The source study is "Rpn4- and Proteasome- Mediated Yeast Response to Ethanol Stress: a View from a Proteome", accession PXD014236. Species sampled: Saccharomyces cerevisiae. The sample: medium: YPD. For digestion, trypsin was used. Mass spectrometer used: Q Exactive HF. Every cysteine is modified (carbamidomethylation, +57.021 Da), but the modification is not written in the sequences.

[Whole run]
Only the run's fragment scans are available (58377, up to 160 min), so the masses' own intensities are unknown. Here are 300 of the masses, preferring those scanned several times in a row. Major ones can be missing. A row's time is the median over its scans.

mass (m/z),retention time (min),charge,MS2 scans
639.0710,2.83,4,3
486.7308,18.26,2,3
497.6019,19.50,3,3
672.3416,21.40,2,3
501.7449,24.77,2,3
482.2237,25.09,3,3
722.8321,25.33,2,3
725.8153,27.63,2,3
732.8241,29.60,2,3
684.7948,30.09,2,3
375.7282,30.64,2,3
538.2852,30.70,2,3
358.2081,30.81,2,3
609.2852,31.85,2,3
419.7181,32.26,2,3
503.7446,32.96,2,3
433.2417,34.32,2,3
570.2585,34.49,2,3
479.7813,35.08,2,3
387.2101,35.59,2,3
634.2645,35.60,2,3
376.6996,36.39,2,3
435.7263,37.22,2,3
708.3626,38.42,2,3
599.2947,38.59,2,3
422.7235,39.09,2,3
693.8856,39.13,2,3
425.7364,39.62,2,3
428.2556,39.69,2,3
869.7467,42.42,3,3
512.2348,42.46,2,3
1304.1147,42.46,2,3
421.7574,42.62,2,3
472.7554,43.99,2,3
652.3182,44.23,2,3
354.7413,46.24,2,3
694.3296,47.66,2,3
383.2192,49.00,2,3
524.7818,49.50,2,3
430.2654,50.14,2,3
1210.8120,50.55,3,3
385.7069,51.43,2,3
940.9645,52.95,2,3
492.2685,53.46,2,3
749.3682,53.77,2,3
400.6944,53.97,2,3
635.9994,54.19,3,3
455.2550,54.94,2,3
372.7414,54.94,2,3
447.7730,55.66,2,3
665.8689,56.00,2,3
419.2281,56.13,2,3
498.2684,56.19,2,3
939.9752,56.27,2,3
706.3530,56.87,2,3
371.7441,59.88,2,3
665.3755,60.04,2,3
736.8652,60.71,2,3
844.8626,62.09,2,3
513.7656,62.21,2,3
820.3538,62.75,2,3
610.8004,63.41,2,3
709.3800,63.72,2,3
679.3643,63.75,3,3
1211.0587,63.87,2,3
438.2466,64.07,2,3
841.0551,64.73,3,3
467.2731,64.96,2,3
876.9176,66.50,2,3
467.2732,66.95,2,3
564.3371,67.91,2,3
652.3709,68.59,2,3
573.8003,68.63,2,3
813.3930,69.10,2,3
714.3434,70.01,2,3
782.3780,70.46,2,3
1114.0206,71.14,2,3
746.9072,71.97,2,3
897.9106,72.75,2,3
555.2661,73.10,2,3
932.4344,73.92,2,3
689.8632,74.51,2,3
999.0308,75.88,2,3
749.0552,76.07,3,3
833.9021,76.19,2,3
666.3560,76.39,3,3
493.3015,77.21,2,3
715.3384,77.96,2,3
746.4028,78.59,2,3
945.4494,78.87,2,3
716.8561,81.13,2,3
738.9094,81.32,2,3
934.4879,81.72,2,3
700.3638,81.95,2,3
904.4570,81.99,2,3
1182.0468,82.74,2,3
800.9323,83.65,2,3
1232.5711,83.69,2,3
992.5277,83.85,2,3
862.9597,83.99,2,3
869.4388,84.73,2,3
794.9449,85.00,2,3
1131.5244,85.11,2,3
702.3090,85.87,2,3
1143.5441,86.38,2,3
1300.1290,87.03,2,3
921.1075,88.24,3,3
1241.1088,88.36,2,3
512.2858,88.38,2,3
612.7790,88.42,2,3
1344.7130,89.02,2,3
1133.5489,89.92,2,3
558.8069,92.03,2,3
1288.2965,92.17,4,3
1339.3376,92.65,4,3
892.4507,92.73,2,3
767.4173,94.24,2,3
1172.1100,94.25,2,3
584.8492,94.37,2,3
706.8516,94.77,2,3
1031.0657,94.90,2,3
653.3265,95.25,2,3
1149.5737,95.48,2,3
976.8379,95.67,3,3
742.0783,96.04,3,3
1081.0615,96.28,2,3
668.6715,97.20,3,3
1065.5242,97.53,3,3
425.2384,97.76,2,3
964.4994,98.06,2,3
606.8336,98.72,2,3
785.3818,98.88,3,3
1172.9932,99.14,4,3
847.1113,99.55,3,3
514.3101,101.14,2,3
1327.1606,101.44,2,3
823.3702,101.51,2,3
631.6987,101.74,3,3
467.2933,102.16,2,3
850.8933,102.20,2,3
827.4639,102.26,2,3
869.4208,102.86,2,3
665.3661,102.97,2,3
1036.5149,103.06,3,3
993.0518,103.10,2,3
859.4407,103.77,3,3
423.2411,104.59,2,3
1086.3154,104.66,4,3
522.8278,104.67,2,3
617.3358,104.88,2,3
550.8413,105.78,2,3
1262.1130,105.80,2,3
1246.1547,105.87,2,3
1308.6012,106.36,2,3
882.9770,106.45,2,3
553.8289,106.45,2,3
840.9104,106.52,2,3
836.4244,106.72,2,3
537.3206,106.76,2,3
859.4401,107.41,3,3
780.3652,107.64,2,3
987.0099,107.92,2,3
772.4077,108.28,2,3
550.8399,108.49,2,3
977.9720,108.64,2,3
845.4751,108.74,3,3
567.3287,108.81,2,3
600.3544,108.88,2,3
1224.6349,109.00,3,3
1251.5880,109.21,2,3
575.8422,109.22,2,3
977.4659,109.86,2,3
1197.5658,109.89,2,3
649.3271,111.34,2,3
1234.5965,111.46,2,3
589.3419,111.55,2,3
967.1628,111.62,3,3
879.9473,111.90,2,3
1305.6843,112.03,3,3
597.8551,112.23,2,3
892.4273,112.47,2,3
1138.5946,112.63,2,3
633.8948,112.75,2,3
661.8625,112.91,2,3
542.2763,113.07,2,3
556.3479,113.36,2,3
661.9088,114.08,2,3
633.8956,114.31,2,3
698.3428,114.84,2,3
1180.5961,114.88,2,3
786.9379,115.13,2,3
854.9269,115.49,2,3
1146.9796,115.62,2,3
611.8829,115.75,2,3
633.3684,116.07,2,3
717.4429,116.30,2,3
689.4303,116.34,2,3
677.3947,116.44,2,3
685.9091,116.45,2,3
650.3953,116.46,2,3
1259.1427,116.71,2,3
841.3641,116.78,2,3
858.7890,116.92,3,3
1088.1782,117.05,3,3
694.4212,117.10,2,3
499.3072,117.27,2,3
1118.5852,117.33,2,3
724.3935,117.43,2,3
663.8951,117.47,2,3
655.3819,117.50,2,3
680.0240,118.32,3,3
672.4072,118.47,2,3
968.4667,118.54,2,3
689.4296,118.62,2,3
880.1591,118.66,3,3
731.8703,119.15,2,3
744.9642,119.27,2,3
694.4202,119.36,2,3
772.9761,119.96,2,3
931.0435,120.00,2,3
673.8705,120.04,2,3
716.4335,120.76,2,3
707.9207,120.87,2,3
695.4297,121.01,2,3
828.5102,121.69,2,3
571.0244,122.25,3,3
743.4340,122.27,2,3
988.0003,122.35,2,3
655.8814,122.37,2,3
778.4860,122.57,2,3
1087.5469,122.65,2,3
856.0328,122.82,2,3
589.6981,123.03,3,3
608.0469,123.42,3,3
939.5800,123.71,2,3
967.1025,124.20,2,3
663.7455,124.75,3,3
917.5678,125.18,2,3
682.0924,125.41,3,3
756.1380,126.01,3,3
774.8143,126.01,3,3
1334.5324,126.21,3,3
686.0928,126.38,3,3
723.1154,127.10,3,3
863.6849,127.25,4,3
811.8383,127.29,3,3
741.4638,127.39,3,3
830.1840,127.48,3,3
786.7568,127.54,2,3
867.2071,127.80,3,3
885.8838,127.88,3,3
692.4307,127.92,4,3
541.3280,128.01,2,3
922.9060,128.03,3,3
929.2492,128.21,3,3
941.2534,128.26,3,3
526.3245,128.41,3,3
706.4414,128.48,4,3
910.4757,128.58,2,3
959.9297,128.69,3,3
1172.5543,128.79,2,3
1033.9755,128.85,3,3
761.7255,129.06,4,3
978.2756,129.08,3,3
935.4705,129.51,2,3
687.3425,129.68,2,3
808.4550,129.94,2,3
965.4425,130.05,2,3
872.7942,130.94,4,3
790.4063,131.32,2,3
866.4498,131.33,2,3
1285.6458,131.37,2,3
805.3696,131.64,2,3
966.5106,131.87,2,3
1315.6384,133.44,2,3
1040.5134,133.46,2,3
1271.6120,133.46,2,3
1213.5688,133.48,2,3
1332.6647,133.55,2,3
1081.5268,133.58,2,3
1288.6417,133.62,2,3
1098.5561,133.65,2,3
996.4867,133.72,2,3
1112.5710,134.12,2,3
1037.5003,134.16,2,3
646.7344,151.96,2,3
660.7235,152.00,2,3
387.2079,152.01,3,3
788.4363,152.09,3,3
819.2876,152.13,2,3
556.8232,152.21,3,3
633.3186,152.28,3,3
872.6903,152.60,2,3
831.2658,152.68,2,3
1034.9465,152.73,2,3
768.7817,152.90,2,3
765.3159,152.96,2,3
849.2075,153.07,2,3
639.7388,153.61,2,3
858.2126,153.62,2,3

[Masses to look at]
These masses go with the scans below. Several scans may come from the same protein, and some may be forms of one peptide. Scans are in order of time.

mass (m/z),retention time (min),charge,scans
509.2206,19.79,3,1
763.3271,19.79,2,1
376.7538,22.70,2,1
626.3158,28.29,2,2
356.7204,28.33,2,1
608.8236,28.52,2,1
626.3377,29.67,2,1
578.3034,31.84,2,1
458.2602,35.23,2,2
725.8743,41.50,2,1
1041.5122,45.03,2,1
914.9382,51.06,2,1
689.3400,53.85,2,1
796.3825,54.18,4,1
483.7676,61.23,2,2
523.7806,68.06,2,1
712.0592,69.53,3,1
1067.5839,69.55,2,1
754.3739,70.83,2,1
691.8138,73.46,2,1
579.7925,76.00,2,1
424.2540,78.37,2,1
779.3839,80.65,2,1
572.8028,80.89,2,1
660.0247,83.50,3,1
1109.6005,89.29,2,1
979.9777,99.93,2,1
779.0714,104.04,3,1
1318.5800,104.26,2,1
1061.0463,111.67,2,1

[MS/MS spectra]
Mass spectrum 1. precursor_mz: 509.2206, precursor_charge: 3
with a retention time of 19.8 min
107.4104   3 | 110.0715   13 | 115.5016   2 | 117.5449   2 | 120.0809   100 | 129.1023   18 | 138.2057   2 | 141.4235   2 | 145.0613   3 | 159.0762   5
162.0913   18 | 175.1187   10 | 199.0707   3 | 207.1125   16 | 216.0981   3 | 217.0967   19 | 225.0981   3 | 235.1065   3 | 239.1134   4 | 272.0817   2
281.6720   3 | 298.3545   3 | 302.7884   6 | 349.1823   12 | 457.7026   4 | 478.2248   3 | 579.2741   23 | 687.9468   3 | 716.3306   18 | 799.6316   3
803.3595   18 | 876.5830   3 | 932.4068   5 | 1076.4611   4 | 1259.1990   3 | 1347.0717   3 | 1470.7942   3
What each peak is: F immonium 120.08; y5+ 579.27; b2-H2O+ 217.10; y7+ 803.36; y6+ 716.33; a2+ 207.11; H immonium 110.07; y3+ 349.18; y1+ 175.12; y8+ 932.41; internal SA 159.08; y8-H2O++ 457.70; y10+ 1076.46; internal HT 239.11; internal SAG 216.10; internal GS 145.06; internal SH 225.10; y4+ 478.22; b2+ 235.11
Suggested sequence: FSAGSGSESHTESSR [99%]
Source protein: Peroxisomal membrane protein PEX25 (PEX25, Q02969)

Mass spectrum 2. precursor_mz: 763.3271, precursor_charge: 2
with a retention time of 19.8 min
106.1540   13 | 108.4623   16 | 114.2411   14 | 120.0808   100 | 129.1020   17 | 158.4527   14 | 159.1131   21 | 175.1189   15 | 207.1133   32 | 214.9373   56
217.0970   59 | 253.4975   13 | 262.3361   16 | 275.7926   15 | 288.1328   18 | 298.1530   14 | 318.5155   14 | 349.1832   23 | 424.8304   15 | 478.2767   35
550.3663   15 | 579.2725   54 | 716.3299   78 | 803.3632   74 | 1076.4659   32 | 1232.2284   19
Same neutral mass as scan 1, in a different charge state and at about the same time. Recurring here: scan 1's y1+, y3+, y5+, y6+, y7+ and y10+.
What each peak is: F immonium 120.08; y6+ 716.33; y7+ 803.36; b2-H2O+ 217.10; y5+ 579.27; a2+ 207.11; y10+ 1076.47; y3+ 349.18; b3-H2O+ 288.13; y1+ 175.12
Suggested sequence: FSAGSGSESHTESSR [90%]
Source protein: Peroxisomal membrane protein PEX25 (PEX25, Q02969)

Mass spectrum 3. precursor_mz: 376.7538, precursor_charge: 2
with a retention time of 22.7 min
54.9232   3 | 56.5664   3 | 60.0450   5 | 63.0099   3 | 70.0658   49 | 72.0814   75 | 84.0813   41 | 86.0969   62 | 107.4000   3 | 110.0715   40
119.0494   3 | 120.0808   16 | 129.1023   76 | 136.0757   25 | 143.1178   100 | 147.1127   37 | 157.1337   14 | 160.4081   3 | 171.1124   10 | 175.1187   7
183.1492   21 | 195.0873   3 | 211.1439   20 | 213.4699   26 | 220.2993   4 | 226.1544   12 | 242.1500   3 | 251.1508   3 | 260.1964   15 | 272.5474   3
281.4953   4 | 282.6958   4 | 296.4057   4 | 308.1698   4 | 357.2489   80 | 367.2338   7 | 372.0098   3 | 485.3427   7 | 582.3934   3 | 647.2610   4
What each peak is: a2+ 143.12; y3+ 357.25; y1-H2O+ 129.10; L/I immonium 86.10; P immonium 70.07; K-NH3 immonium 84.08; y1+ 147.11; internal LP-CO 183.15; internal LP 211.14; y2-H2O+ 226.15; b2+ 171.11; y4+ 485.34; y5+ 582.39
Suggested sequence: LGPKLPK [45%]
Source protein: Protein MON2 (MON2, P48563), if the peptide is right

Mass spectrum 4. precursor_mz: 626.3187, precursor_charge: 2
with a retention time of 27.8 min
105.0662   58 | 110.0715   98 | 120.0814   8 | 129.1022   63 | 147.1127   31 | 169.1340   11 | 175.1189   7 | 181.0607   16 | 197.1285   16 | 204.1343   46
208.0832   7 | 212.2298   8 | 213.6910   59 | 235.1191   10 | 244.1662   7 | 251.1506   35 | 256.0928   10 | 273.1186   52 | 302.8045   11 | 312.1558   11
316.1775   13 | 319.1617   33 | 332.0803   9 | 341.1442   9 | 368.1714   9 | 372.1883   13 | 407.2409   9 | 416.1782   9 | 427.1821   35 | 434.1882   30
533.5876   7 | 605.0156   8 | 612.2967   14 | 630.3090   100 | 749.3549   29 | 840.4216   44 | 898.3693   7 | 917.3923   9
What each peak is: y6+ 630.31; H immonium 110.07; y1-H2O+ 129.10; b3+ 273.12; y2+ 204.13; internal PVDD 427.18; internal IH 251.15; y3+ 319.16; y1+ 147.11; y4+ 434.19; y7-H2O+ 749.35; internal PV 197.13; y6-H2O+ 612.30; b4+ 372.19; internal PV-CO 169.13; internal PVD 312.16; internal HP 235.12; b3-NH3+ 256.09; y4-H2O+ 416.18; internal GVIH 407.24
Suggested sequence: SQGVIHPVDDGK [98%]
Source protein: Probable mannosyltransferase KTR3 (KTR3, P38130)

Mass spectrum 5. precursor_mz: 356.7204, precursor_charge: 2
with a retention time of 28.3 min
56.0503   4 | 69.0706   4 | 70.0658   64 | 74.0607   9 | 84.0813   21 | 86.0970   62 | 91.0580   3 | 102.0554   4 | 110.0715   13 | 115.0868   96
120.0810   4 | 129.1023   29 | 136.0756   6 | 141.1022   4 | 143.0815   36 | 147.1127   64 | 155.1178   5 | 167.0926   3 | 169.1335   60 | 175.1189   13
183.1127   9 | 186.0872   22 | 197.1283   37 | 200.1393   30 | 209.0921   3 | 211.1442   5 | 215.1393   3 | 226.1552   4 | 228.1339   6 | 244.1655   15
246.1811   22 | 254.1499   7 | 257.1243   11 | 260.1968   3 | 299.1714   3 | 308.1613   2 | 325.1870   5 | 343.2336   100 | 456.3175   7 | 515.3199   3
What each peak is: y3+ 343.23; a2+ 115.09; y1+ 147.11; P immonium 70.07; L/I immonium 86.10; internal PV-CO 169.13; internal PV 197.13; b2+ 143.08; internal NI-CO 200.14; y1-H2O+ 129.10; internal AN 186.09; y2+ 246.18; K-NH3 immonium 84.08; b3+ 257.12; y4+ 456.32; internal NI 228.13; internal IP 211.14; internal NIP 325.19; internal ANI 299.17
Suggested sequence: AANIPVK [95%]
Source protein: Delta(7)-sterol 5(6)-desaturase ERG3 (ERG3, P32353)

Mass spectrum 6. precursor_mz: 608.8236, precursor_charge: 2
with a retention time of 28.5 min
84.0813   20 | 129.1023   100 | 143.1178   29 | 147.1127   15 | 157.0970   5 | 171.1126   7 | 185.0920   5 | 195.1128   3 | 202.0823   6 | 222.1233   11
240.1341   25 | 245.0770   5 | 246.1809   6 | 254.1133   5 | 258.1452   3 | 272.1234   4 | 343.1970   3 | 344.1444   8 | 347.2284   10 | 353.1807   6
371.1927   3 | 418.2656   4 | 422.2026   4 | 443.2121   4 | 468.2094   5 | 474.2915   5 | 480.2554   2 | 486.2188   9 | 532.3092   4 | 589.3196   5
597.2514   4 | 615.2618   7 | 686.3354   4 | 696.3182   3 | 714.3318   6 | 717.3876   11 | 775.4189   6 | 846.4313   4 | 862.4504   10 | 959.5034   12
What each peak is: y1-H2O+ 129.10; b2-H2O+ 240.13; K-NH3 immonium 84.08; y1+ 147.11; y9+ 959.50; y8+ 862.45; internal PSSVD 486.22; internal VDE 344.14; internal PSSVDE 615.26; y2+ 246.18; y7+ 775.42; internal PSS-H2O 254.11; y4+ 474.29; y5+ 589.32; internal PSS 272.12; internal VDEV 443.21; b2+ 258.15; internal PSSV 371.19; y9++ 480.26
Suggested sequence: EKPSSVDEVVK [99%]
Source protein: Nuclear polyadenylated RNA-binding protein 4 (HRP1, Q99383)

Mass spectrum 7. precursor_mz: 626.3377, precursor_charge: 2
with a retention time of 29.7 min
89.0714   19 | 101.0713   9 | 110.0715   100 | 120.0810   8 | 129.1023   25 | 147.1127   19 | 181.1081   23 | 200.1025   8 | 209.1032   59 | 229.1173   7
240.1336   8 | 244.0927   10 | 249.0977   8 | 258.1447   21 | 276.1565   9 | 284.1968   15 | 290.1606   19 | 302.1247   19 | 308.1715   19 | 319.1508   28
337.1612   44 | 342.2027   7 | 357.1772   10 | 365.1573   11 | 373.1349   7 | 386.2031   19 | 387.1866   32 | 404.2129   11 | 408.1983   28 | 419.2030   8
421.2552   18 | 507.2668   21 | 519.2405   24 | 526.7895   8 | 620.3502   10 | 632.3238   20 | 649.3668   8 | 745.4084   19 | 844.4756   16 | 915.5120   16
What each peak is: H immonium 110.07; internal HA 209.10; b3+ 337.16; y3-NH3+ 387.19; b3-H2O+ 319.15; b4+ 408.20; y1-H2O+ 129.10; y4+ 519.24; internal HA-CO 181.11; y2-H2O+ 258.14; b5+ 507.27; y5+ 632.32; y6+ 745.41; internal HAV 308.17; y3-H2O+ 386.20; y1+ 147.11; internal HAVI 421.26; y8+ 915.51; y7+ 844.48; internal AVI 284.20; y3+ 404.21; internal DQ 244.09; internal LDQ 357.18; b6+ 620.35; y2+ 276.16; Q immonium 101.07; b2+ 200.10; y9++ 526.79; internal ILD 342.20; internal DQE 373.13; internal LD 229.12
Suggested sequence: AQHAVILDQEK [99%]
Source protein: Small ribosomal subunit protein eS25A (RPS25A, Q3E792) (or a close relative)

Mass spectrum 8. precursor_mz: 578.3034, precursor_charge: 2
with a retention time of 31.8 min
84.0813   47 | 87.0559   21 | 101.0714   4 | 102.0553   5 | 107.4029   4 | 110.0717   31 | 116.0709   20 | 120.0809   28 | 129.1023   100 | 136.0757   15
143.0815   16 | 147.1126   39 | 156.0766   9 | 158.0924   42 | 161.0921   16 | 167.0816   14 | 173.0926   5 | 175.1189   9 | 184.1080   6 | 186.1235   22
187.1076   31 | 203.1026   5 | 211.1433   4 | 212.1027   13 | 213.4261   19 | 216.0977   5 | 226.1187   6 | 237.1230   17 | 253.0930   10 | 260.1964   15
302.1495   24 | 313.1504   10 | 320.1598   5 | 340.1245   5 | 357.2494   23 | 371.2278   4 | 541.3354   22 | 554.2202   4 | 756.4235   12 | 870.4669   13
What each peak is: y1-H2O+ 129.10; K-NH3 immonium 84.08; y1+ 147.11; y3+ 357.25; y5+ 541.34; N immonium 87.06; a2+ 161.09; y2+ 260.20; y8+ 870.47; y7+ 756.42
Suggested sequence: STPNTNPSPLK [99%]
Source protein: Mediator of RNA polymerase II transcription subunit 15 (GAL11, P19659)

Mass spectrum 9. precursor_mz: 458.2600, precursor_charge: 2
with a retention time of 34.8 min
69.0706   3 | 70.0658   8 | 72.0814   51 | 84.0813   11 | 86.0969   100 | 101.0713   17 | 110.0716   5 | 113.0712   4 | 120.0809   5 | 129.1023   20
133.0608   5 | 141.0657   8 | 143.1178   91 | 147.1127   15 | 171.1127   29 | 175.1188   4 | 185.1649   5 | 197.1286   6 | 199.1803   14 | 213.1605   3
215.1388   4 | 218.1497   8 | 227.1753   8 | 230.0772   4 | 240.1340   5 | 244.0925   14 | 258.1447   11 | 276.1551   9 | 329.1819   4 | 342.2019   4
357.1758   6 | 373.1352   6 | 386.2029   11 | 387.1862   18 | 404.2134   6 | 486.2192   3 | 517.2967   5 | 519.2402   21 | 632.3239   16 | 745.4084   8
Against scan 7, this peptide measures about 336.16 Da lighter. Shared peaks include that scan's y1+, y2+, y3+, y4+, y5+ and y6+. Moved by the same mass: scan 7's b5+ to 171.11 (b2+ here).
What each peak is: L/I immonium 86.10; a2+ 143.12; V immonium 72.08; b2+ 171.11; y4+ 519.24; y1-H2O+ 129.10; y3-NH3+ 387.19; Q immonium 101.07; y5+ 632.32; y1+ 147.11; internal IL-CO 199.18; internal DQ 244.09; y3-H2O+ 386.20; K-NH3 immonium 84.08; y2-H2O+ 258.14; y2+ 276.16; y6+ 745.41; internal IL 227.18; internal DQE 373.14; internal LDQ 357.18; y3+ 404.21; internal VI-CO 185.16; internal ILD 342.20; internal VI 213.16; internal LDQE 486.22
Suggested sequence: AVILDQEK [99%]
Source protein: Small ribosomal subunit protein eS25A (RPS25A, Q3E792) (or a close relative)

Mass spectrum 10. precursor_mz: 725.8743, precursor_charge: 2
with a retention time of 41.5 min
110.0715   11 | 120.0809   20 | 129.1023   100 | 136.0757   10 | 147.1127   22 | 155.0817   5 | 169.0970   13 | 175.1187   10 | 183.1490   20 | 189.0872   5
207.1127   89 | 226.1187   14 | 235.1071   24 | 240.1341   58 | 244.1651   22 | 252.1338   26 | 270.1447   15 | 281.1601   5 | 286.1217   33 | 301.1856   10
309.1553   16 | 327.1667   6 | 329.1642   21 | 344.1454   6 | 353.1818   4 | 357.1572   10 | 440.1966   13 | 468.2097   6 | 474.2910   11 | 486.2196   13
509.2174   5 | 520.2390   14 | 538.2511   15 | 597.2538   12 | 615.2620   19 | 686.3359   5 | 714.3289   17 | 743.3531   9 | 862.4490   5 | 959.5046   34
Against scan 6, this peptide measures about 234.10 Da heavier. Shared peaks include scan 6's y1+, y4+, y8+ and y9+.
What each peak is: y1-H2O+ 129.10; a2+ 207.11; y9+ 959.50; b2+ 235.11; y1+ 147.11; F immonium 120.08; internal PSSVDE 615.26; internal PSSVD 486.22; y4+ 474.29; internal VDE 344.15; y8+ 862.45
Suggested sequence: SFEKPSSVDEVVK [85%]
Source protein: Nuclear polyadenylated RNA-binding protein 4 (HRP1, Q99383)

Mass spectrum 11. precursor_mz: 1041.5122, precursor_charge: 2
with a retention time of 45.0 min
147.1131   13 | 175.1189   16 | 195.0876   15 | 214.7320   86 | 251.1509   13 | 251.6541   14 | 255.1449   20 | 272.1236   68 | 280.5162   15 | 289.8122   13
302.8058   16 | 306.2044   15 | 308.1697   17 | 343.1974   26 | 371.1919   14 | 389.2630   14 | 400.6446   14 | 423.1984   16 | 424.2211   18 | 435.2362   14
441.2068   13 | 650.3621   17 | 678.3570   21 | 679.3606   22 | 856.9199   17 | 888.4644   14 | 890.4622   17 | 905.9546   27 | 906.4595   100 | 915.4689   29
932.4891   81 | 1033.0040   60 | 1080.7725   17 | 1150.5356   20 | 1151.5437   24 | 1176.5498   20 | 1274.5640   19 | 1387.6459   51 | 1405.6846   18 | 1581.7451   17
What each peak is: b9+ 906.46; y9+ 932.49; b3+ 272.12; prec-NH3++ 1033.00; y13-NH3+ 1387.65; y9-NH3+ 915.47; y17++ 905.95; a4+ 343.20; b11+ iso1 1151.54; b7+ 678.36; b11+ 1150.54; y11+ 1176.55; y2-NH3+ 255.14; y12-NH3+ 1274.56; a7+ 650.36; internal LGH 308.17; y1+ 175.12; internal GHLD 423.20; internal GH 195.09; b9-H2O+ 888.46; b4+ 371.19; internal HL 251.15
Suggested sequence: VGDVLGHLDEDTATSSGRPR [90%]
Source protein: E3 ubiquitin-protein ligase RSP5 (RSP5, P39940)

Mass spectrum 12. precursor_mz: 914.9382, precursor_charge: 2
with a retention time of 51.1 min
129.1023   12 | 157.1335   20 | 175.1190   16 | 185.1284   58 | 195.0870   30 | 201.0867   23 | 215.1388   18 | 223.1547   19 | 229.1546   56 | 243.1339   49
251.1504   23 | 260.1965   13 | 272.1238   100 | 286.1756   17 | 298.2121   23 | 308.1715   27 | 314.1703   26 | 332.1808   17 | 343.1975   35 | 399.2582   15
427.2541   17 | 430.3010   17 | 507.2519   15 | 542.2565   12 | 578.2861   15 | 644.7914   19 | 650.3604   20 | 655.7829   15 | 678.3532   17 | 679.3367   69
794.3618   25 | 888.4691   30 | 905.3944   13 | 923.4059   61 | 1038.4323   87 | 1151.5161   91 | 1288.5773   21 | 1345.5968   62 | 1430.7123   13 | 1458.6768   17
Against scan 11, the neutral mass is about 253.15 Da lighter. Shared peaks include scan 11's b3+, b7+ and y1+. Moved by the same mass: scan 11's y9+ to 679.34 (y7+ here), y11+ to 923.41 (y9+ here).
What each peak is: b3+ 272.12; y11+ 1151.52; y10+ 1038.43; y7+ 679.34; y13+ 1345.60; y9+ 923.41; internal GH 195.09; internal LGH 308.17; y8+ 794.36; internal HL 251.15; y12+ 1288.58; a7+ 650.36; internal HL-CO 223.15; y12++ 644.79; y14+ 1458.68; b7+ 678.35; y1+ 175.12; y6+ 578.29; y5+ 507.25; y9-H2O+ 905.39; a2+ 129.10
Suggested sequence: VGDVLGHLDEDTATSSGR [99%]
Source protein: E3 ubiquitin-protein ligase RSP5 (RSP5, P39940)

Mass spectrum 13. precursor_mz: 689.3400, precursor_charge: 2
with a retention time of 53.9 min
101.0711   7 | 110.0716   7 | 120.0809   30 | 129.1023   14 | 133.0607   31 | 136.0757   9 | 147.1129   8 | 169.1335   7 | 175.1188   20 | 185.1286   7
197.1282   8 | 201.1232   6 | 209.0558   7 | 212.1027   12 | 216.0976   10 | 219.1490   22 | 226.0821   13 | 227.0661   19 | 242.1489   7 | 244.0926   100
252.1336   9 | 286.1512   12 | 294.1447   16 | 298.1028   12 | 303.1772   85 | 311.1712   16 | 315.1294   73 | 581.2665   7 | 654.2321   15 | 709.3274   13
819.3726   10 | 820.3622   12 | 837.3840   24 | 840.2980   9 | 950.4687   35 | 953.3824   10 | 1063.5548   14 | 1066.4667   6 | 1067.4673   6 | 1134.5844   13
What each peak is: b2+ 244.09; y2+ 303.18; b3+ 315.13; y7+ 950.47; y6+ 837.38; y1+ 175.12; b2-NH3+ 227.07; y8+ 1063.55; y5+ 709.33; y9+ 1134.58; b2-H2O+ 226.08; b3-NH3+ 298.10; y6-NH3+ 820.36; y2-NH3+ 286.15; a2+ 216.10; y6-H2O+ 819.37; Y immonium 136.08; Q immonium 101.07; internal LQ 242.15; internal AL 185.13; y4+ 581.27
Suggested sequence: DQALLQQYDQR [99%]
Source protein: Protein SLA2 (SLA2, P33338)

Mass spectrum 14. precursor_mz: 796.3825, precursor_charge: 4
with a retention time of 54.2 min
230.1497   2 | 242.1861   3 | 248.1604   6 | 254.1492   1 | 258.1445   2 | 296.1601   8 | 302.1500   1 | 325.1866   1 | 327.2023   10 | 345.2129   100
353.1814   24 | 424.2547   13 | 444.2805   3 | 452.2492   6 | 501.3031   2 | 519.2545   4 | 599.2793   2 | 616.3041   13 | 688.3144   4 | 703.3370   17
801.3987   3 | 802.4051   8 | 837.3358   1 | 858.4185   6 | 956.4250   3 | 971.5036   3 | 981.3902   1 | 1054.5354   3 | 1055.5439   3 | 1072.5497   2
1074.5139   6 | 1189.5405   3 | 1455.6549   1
What each peak is: y6+ 703.34; y5+ 616.30; y7+ 802.41; y10+ 1074.51; b8+ 858.42; y4+ 519.25; b6+ 688.31; b9+ 971.50; b7+ 801.40; b2+ 242.19; b10-H2O+ iso1 1055.54; y11+ 1189.54; b10-H2O+ 1054.54; y5-NH3+ 599.28; b10+ 1072.55; internal SIG 258.14; y13+ 1455.65
Suggested sequence: KLDEDSIGLTLSPDKDHEDGSQVSPTQDR [90%]
Source protein: rRNA-processing protein EFG1 (EFG1, Q3E705)

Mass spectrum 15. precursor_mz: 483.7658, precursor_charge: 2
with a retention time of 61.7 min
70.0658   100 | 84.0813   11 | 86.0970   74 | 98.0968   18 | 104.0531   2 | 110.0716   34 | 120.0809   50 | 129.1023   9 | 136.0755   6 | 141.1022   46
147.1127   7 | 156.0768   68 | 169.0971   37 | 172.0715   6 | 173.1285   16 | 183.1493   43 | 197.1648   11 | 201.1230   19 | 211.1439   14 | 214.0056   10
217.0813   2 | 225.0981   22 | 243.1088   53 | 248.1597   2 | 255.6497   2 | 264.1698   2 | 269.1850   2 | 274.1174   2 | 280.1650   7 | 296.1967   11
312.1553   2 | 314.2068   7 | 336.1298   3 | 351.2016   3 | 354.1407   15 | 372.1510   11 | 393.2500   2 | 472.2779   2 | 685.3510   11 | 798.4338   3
What each peak is: P immonium 70.07; L/I immonium 86.10; y1+ 156.08; y2+ 243.11; a2+ 141.10; internal PL-CO 183.15; b2+ 169.10; H immonium 110.07; y2-H2O+ 225.10; internal LS 201.12; internal LS-CO 173.13; y3-H2O+ 354.14; internal PL 211.14; y6+ 685.35; internal LSL-H2O 296.20; y3+ 372.15; internal LSL 314.21; y7+ 798.43; b4-H2O+ 351.20; internal ES 217.08; b3-H2O+ 264.17
Suggested sequence: APLSLLESH [99%]
Source protein: Ribosome biogenesis protein YTM1 (YTM1, Q12024)

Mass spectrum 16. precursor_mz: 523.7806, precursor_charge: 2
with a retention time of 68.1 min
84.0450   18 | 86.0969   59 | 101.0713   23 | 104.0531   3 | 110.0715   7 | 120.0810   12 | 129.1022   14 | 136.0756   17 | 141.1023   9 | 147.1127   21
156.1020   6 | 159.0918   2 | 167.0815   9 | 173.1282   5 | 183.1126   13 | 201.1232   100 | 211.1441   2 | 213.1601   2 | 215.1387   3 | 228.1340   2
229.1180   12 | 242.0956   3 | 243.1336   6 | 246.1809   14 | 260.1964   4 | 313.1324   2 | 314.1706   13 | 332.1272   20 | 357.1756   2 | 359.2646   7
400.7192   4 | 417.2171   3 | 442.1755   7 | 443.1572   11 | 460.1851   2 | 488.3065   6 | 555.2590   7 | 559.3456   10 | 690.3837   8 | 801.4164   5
What each peak is: a2+ 201.12; L/I immonium 86.10; Q immonium 101.07; y1+ 147.11; internal MAE 332.13; E-H2O immonium 84.05; y1-H2O+ 129.10; y2+ 246.18; internal AEL 314.17; b2+ 229.12; y5+ 559.35; y6+ 690.38; y3+ 359.26; internal EL 243.13; y4+ 488.31; y7-NH3+ 801.42; y7-H2O++ 400.72; M immonium 104.05; internal EL-CO 215.14; b3+ 357.18; internal QMAE 460.19; internal LV 213.16
Suggested sequence: DLQMAELVK [99%]
Source protein: Protein SLA2 (SLA2, P33338)

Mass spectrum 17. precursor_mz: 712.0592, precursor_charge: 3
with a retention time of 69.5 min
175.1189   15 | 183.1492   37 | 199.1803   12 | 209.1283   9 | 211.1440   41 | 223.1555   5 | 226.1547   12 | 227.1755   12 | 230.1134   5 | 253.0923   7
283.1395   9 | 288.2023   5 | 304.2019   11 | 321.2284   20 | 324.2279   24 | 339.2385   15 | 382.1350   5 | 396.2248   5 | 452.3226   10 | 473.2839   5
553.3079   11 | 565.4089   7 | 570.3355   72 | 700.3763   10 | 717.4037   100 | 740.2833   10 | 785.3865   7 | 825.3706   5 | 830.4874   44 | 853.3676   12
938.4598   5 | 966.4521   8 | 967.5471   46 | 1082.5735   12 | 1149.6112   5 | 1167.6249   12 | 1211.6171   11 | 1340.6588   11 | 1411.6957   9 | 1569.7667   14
What each peak is: y6+ 717.40; y5+ 570.34; y8+ 967.55; y7+ 830.49; internal PI 211.14; internal PI-CO 183.15; internal PIL 324.23; b3-H2O+ 321.23; y1+ 175.12; b3+ 339.24; y14+ 1569.77; b11+ 1167.62; y9+ 1082.57; internal IL-CO 199.18; internal IL 227.18; b2+ 226.15; y11+ 1340.66; y10+ 1211.62; y5-NH3+ 553.31; b4+ 452.32; y6-NH3+ 700.38; y12+ 1411.70; b2-NH3+ 209.13; internal PAN 283.14; b5+ 565.41; y14++ 785.39; internal DH 253.09; internal EDH 382.14; b11-H2O+ 1149.61; internal PANL 396.22; internal SAA 230.11; y2+ 288.20; y4+ 473.28
Suggested sequence: KPILISAAEEDHIFPANLR [99%]
Source protein: Protein AIM2 (AIM2, P39721)

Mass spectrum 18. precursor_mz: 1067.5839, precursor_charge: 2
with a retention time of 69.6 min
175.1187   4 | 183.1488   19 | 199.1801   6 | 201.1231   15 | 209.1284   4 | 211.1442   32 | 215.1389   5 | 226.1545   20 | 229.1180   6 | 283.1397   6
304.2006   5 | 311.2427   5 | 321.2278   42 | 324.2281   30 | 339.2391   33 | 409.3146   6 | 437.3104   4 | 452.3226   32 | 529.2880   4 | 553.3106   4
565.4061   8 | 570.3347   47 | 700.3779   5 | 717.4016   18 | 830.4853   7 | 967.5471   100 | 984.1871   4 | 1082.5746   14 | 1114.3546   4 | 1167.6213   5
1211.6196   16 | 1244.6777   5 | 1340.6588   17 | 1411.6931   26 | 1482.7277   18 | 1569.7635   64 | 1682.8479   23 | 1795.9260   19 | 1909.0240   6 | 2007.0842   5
Same neutral mass as scan 17, at another charge and at about the same time. Recurring here: that scan's y6+, y7+, y8+, y9+, y10+, y11+, y12+ and y14+.
What each peak is: y8+ 967.55; y14+ 1569.76; y5+ 570.33; b3-H2O+ 321.23; b3+ 339.24; b4+ 452.32; internal PI 211.14; internal PIL 324.23; y12+ 1411.69; y15+ 1682.85; b2+ 226.15; y16+ 1795.93; internal PI-CO 183.15; y13+ 1482.73; y6+ 717.40; y11+ 1340.66; y10+ 1211.62; internal IS 201.12; y9+ 1082.57; b5+ 565.41; y7+ 830.49; internal PAN 283.14; y17+ 1909.02; b11+ 1167.62; y6-NH3+ 700.38; a3+ 311.24; y1+ 175.12; b2-NH3+ 209.13; internal PILI 437.31; y5-NH3+ 553.31
Suggested sequence: KPILISAAEEDHIFPANLR [98%]
Source protein: Protein AIM2 (AIM2, P39721)

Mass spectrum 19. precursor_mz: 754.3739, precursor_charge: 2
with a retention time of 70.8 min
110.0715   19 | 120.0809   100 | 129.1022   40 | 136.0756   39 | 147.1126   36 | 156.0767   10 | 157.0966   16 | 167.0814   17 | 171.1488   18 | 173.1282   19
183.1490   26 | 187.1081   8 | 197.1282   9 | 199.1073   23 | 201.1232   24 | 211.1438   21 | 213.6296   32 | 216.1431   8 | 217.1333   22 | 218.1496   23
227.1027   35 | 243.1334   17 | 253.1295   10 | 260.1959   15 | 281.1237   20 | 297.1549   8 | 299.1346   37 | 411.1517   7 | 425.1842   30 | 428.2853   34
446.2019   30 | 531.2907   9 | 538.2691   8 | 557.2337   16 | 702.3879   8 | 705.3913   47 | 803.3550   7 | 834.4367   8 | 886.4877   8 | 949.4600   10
What each peak is: F immonium 120.08; y6+ 705.39; y1-H2O+ 129.10; internal PSN 299.13; y1+ 147.11; b4+ 446.20; a2+ 217.13; internal PSN-H2O 281.12; y2+ 260.20; y8+ 949.46; y7+ 834.44; b7+ 803.36
Suggested sequence: FPSNLDEPSNFIK [99%]
Source protein: U3 small nucleolar RNA-associated protein 20 (UTP20, P35194)

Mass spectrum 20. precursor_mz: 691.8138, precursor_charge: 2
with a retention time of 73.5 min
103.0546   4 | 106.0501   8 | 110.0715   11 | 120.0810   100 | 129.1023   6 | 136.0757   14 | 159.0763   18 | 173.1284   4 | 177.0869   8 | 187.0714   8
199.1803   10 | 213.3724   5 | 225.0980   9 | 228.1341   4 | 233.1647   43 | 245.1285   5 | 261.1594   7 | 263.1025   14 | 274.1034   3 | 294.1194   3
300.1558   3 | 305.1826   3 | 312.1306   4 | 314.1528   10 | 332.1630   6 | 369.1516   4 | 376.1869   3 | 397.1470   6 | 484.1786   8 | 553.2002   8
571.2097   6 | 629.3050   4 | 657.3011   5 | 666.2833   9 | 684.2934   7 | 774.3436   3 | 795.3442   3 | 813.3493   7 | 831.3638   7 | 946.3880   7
What each peak is: F immonium 120.08; Y immonium 136.08; y1-H2O+ 129.10; b6+ 657.30; a6+ 629.31
Suggested sequence: AAFGYFSNACFK [60%]
Source protein: Putative uncharacterized membrane protein YGR290W (YGR290W, P53339), if the peptide is right

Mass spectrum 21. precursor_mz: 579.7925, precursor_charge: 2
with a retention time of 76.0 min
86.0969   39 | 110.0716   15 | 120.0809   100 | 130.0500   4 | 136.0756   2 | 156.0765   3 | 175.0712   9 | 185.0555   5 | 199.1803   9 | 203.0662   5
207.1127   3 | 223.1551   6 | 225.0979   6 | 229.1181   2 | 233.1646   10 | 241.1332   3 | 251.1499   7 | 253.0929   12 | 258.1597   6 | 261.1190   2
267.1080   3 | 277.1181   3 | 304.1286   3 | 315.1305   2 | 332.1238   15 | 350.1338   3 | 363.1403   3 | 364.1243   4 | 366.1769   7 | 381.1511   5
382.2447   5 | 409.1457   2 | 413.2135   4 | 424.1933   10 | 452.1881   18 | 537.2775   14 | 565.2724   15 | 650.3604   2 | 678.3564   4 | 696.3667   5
What each peak is: none made
Suggested sequence: none found

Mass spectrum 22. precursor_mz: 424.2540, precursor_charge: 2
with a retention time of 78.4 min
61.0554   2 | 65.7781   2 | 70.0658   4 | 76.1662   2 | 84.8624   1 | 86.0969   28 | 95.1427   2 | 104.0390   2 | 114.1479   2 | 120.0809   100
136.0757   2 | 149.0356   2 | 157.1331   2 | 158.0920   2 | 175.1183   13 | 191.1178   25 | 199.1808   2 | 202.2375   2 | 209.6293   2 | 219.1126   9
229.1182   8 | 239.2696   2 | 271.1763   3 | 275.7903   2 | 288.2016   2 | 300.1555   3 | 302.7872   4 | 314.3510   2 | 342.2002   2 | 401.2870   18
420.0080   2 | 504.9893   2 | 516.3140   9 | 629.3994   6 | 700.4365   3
What each peak is: F immonium 120.08; L/I immonium 86.10; a2+ 191.12; y3+ 401.29; y1+ 175.12; y4+ 516.31; b2+ 219.11; internal LD 229.12; y5+ 629.40; y2-NH3+ 271.18; internal ALD 300.16; y6+ 700.44; y2+ 288.20; y1-NH3+ 158.09; internal LDL 342.20
Suggested sequence: FALDLLR [99%]
Source protein: U3 small nucleolar RNA-associated protein 20 (UTP20, P35194)

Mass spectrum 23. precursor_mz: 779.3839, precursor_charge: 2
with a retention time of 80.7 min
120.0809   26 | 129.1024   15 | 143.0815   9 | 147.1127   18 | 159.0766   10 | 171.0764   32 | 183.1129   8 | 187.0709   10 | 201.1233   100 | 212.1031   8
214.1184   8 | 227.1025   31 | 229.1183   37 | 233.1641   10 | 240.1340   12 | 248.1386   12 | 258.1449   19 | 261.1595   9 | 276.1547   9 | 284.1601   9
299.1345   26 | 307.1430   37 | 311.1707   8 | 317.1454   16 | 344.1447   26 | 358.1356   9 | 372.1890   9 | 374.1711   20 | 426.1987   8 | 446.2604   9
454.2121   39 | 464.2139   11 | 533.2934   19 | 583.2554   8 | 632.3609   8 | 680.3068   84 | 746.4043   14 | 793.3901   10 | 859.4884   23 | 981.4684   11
What each peak is: internal SL 201.12; y5+ 680.31; y3+ 454.21; y2+ 307.14; b2-H2O+ 171.08; internal PE 227.10; F immonium 120.08; b3-H2O+ 299.13; internal PEF 374.17; y1+ 147.11; b3+ 317.15; y1-H2O+ 129.10; b4+ 464.21; y8+ 981.47; internal FL-CO 233.16; y6+ 793.39; internal FL 261.16; y4+ 583.26; internal SL-H2O 183.11
Suggested sequence: STQFLTSLPEFCK [99%]
Source protein: Autophagy-related protein 27 (ATG27, P46989)

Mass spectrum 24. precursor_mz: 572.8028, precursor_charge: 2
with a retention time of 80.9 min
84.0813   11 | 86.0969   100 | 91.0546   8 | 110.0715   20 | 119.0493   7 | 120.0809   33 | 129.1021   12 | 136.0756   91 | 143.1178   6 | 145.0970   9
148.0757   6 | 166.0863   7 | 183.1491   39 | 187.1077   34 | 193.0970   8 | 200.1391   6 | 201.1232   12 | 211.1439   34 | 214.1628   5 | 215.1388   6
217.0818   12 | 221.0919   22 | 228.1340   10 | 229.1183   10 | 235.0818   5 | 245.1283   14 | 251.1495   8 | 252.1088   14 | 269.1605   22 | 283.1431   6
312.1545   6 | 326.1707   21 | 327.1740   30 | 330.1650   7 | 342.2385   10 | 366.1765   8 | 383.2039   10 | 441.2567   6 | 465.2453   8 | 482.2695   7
What each peak is: L/I immonium 86.10; Y immonium 136.08; y2+ 269.16; b2+ 221.09; H immonium 110.07; internal NH 252.11; internal LS 201.12; internal SE 217.08; y3+ 383.20; y3-NH3+ 366.18; a2+ 193.10; y2-H2O+ 251.15; y4-NH3+ 465.25; y4+ 482.27; internal LSE 330.17; internal LSE-H2O 312.15
Suggested sequence: YGLSEIVNHL [80%]
Source protein: Ribosome biogenesis protein YTM1 (YTM1, Q12024), if the peptide is right

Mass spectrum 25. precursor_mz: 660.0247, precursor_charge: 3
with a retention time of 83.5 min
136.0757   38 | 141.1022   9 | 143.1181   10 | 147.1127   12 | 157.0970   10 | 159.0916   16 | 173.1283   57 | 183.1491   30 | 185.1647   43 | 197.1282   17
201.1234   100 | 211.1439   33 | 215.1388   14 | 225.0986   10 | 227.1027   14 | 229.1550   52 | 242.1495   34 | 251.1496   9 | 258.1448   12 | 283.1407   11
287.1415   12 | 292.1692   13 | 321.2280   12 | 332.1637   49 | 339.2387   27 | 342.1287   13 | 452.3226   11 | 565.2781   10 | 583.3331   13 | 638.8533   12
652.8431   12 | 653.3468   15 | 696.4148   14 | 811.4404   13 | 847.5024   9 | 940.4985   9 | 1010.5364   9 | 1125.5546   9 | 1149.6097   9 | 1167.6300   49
Against scan 18, the neutral mass is about 156.10 Da lighter. Recurring here: scan 18's b3+, b4+ and b11+. Moved by the same mass: scan 18's y8+ to 811.44 (y7+ here).
What each peak is: b11+ 1167.63; b3+ 339.24; b12++ iso1 653.35; y7+ 811.44; b3-H2O+ 321.23; b12++ 652.84; b4+ 452.32; b11-H2O+ 1149.61
Suggested sequence: KPILISAAEEDHIFPANL [60%]
Source protein: Protein AIM2 (AIM2, P39721), if the peptide is right

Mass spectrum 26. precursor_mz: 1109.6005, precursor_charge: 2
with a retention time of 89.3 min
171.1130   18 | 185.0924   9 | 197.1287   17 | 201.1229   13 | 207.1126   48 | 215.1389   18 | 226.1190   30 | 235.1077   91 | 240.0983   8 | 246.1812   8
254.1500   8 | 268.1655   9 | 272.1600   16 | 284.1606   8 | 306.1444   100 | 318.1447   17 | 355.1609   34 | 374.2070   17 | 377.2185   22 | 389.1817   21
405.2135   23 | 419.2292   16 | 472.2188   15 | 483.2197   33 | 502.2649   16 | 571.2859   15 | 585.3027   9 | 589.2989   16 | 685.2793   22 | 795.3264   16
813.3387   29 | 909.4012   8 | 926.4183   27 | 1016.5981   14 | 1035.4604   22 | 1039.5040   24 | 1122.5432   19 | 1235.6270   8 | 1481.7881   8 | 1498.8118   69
What each peak is: b3+ 306.14; b2+ 235.11; y13+ 1498.81; a2+ 207.11; internal PQE 355.16; internal PQEQ 483.22; internal PQ 226.12; b4+ 405.21; internal PQEQSD 685.28; a4+ 377.22; internal AV 171.11; internal TL 215.14; internal TL-H2O 197.13; internal AVT 272.16; b6-H2O+ 589.30; y9+ 1016.60; internal VT 201.12; internal AVT-H2O 254.15; y13-NH3+ 1481.79; y2+ 246.18
Suggested sequence: AYAVTTLPQEQSDQILTLVK [90%]
Source protein: Protein SLA2 (SLA2, P33338)

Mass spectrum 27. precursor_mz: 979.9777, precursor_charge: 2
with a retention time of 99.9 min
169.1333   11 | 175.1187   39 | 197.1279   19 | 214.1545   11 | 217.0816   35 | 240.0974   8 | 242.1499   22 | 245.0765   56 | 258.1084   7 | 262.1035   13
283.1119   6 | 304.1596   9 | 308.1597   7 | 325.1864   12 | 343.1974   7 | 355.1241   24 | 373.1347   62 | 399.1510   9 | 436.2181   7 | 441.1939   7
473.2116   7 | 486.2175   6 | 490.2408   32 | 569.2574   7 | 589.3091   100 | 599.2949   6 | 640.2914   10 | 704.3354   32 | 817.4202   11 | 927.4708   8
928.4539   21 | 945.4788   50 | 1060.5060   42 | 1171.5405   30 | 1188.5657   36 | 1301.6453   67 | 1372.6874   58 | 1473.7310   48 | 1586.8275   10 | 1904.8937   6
What each peak is: y4+ 589.31; y10+ 1301.65; b3+ 373.13; y11+ 1372.69; b2+ 245.08; y7+ 945.48; y12+ 1473.73; y8+ 1060.51; y1+ 175.12; y9+ 1188.57; a2+ 217.08; y3+ 490.24; y5+ 704.34; y9-NH3+ 1171.54; b3-H2O+ 355.12; internal QL 242.15; y7-NH3+ 928.45; internal QLT-H2O 325.19; y6+ 817.42; internal QL-CO 214.15; b6-H2O+ 640.29; y13+ 1586.83; y2+ 304.16; internal EQ-H2O 240.10; y7-H2O+ 927.47; y3-NH3+ 473.21; internal EQ 258.11; internal QLT 343.20; b5-H2O+ 569.26; b4+ 486.22
Suggested sequence: DEQLTALQDQLDVWER [99%]
Source protein: Protein SLA2 (SLA2, P33338)

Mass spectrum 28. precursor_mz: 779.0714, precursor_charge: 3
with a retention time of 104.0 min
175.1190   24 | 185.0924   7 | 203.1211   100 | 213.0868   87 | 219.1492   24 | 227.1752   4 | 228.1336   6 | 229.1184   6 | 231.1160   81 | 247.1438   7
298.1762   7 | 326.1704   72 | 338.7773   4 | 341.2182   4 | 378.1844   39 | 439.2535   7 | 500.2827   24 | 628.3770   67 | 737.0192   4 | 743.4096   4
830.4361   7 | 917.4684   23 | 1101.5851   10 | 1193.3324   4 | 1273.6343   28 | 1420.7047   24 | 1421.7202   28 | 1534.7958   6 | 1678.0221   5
What each peak is: a2+ 203.12; internal PD 213.09; b2+ 231.12; internal PDI 326.17; y5+ 628.38; b3+ 378.18; y13+ iso1 1421.72; y12+ 1273.63; y13+ 1420.70; y4+ 500.28; y1+ 175.12; internal VF-CO 219.15; y8+ 917.47; y10+ 1101.59; y7+ 830.44; internal PDIL 439.25; internal PD-CO 185.09; internal VF 247.14; internal DI 229.12; y6+ 743.41; internal IL 227.18
Suggested sequence: MVFVPDILFGDAISSDKPIDR [99%]
Source protein: Protein AIM2 (AIM2, P39721)

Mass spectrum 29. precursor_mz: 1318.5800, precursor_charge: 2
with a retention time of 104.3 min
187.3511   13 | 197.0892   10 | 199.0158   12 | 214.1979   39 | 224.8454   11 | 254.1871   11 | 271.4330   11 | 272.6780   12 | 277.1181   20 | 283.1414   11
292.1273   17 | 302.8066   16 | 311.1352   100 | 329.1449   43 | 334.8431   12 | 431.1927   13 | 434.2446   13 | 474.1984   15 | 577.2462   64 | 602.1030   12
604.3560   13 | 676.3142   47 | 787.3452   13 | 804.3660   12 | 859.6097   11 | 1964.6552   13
What each peak is: b3-H2O+ 311.14; y5+ 577.25; y6+ 676.31; b3+ 329.14; internal FE 277.12; internal QY 292.13; b4-H2O+ 474.20; y7-NH3+ 787.35; y7+ 804.37
Suggested sequence: EAQYFFEDLMSENLNQVGDEEK via the M+1 peak [60%]
Source protein: Protein SLA2 (SLA2, P33338), if the peptide is right

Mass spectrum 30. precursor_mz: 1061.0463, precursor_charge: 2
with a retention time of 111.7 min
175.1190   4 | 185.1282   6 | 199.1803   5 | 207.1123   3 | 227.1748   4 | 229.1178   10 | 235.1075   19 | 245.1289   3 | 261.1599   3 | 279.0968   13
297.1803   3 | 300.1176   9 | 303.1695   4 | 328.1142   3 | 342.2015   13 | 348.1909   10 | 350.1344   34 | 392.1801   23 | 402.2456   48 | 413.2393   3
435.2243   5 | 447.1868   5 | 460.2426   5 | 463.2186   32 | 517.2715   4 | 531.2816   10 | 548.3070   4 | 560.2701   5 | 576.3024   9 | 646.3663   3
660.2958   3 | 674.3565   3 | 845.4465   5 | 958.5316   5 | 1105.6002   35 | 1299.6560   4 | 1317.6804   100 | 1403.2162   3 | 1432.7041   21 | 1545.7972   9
What each peak is: y12+ 1317.68; y4+ 402.25; y10+ 1105.60; internal DYA 350.13; b4+ 463.22; b3+ 392.18; y13+ 1432.70; internal YA 235.11; internal DY 279.10; internal LID 342.20; b2+ 229.12; internal YAL 348.19; y14+ 1545.80; b5+ 576.30; internal AL 185.13; y8+ 845.45; a4+ 435.22; internal LI-CO 199.18; y9+ 958.53; y5+ 517.27; y1+ 175.12; internal LI 227.17; a5+ 548.31; internal DPD 328.11; internal ALID 413.24; internal YA-CO 207.11; internal FL 261.16
Suggested sequence: LDYALIDPDFLQTVDAGVR [99%]
Source protein: Inositol phosphosphingolipids phospholipase C (ISC1, P40015)

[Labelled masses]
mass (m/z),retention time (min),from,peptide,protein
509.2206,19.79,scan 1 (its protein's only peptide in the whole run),FSAGSGSESHTESSR,PEX25 (rests on one peptide)
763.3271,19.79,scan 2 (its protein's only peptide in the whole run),FSAGSGSESHTESSR,PEX25 (rests on one peptide)
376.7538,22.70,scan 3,LGPKLPK (only a guess),"MON2, if the peptide is right"
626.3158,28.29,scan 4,SQGVIHPVDDGK,KTR3
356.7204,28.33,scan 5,AANIPVK,ERG3
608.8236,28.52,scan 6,EKPSSVDEVVK,HRP1
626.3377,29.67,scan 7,AQHAVILDQEK,RPS25A (or a close relative)
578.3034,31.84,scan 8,STPNTNPSPLK,GAL11
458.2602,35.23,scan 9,AVILDQEK,RPS25A (or a close relative)
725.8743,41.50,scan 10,SFEKPSSVDEVVK,HRP1
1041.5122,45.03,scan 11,VGDVLGHLDEDTATSSGRPR,RSP5
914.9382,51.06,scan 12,VGDVLGHLDEDTATSSGR,RSP5
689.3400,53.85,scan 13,DQALLQQYDQR,SLA2
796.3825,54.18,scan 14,KLDEDSIGLTLSPDKDHEDGSQVSPTQDR,EFG1
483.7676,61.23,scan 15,APLSLLESH,YTM1
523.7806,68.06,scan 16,DLQMAELVK,SLA2
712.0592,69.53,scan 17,KPILISAAEEDHIFPANLR,AIM2
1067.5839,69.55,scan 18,KPILISAAEEDHIFPANLR,AIM2
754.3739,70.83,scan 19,FPSNLDEPSNFIK,UTP20
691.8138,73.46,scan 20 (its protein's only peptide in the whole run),AAFGYFSNACFK (uncertain),"YGR290W, if the peptide is right (rests on one peptide)"
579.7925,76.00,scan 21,unknown,-
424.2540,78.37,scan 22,FALDLLR,UTP20
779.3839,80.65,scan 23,STQFLTSLPEFCK,ATG27
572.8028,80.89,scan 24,YGLSEIVNHL (uncertain),"YTM1, if the peptide is right"
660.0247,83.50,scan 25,KPILISAAEEDHIFPANL (uncertain),"AIM2, if the peptide is right"
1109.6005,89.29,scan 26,AYAVTTLPQEQSDQILTLVK,SLA2
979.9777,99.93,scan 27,DEQLTALQDQLDVWER,SLA2
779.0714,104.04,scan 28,MVFVPDILFGDAISSDKPIDR,AIM2
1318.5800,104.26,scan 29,EAQYFFEDLMSENLNQVGDEEK via the M+1 peak (uncertain),"SLA2, if the peptide is right"
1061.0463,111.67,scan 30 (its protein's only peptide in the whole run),LDYALIDPDFLQTVDAGVR,ISC1 (rests on one peptide)

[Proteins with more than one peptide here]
- Scans 6 and 10: 2 peptides of Nuclear polyadenylated RNA-binding protein 4 (HRP1, Q99383). These scans cover residues 206-218 of its 534 residues.
- Scans 7 and 9: 2 peptides of Small ribosomal subunit protein eS25A (RPS25A, Q3E792). These scans cover residues 36-46 of its 108 residues. Each could also come from a close relative.
- Scans 11 and 12: 2 peptides of E3 ubiquitin-protein ligase RSP5 (RSP5, P39940). These scans cover residues 91-110 of its 809 residues.
- Scans 13, 16, 26 and 27: 4 peptides of Protein SLA2 (SLA2, P33338). These scans cover residues 428-438, 461-476, 527-535 and 662-681 of its 968 residues. Scan 29 may belong here too.
- Scans 17, 18 and 28: 2 peptides of Protein AIM2 (AIM2, P39721). These scans cover residues 72-92 and 170-188 of its 246 residues. Scan 25 may belong here too.
- Scans 19 and 22: 2 peptides of U3 small nucleolar RNA-associated protein 20 (UTP20, P35194). These scans cover residues 1575-1587 and 1871-1877 of its 2493 residues.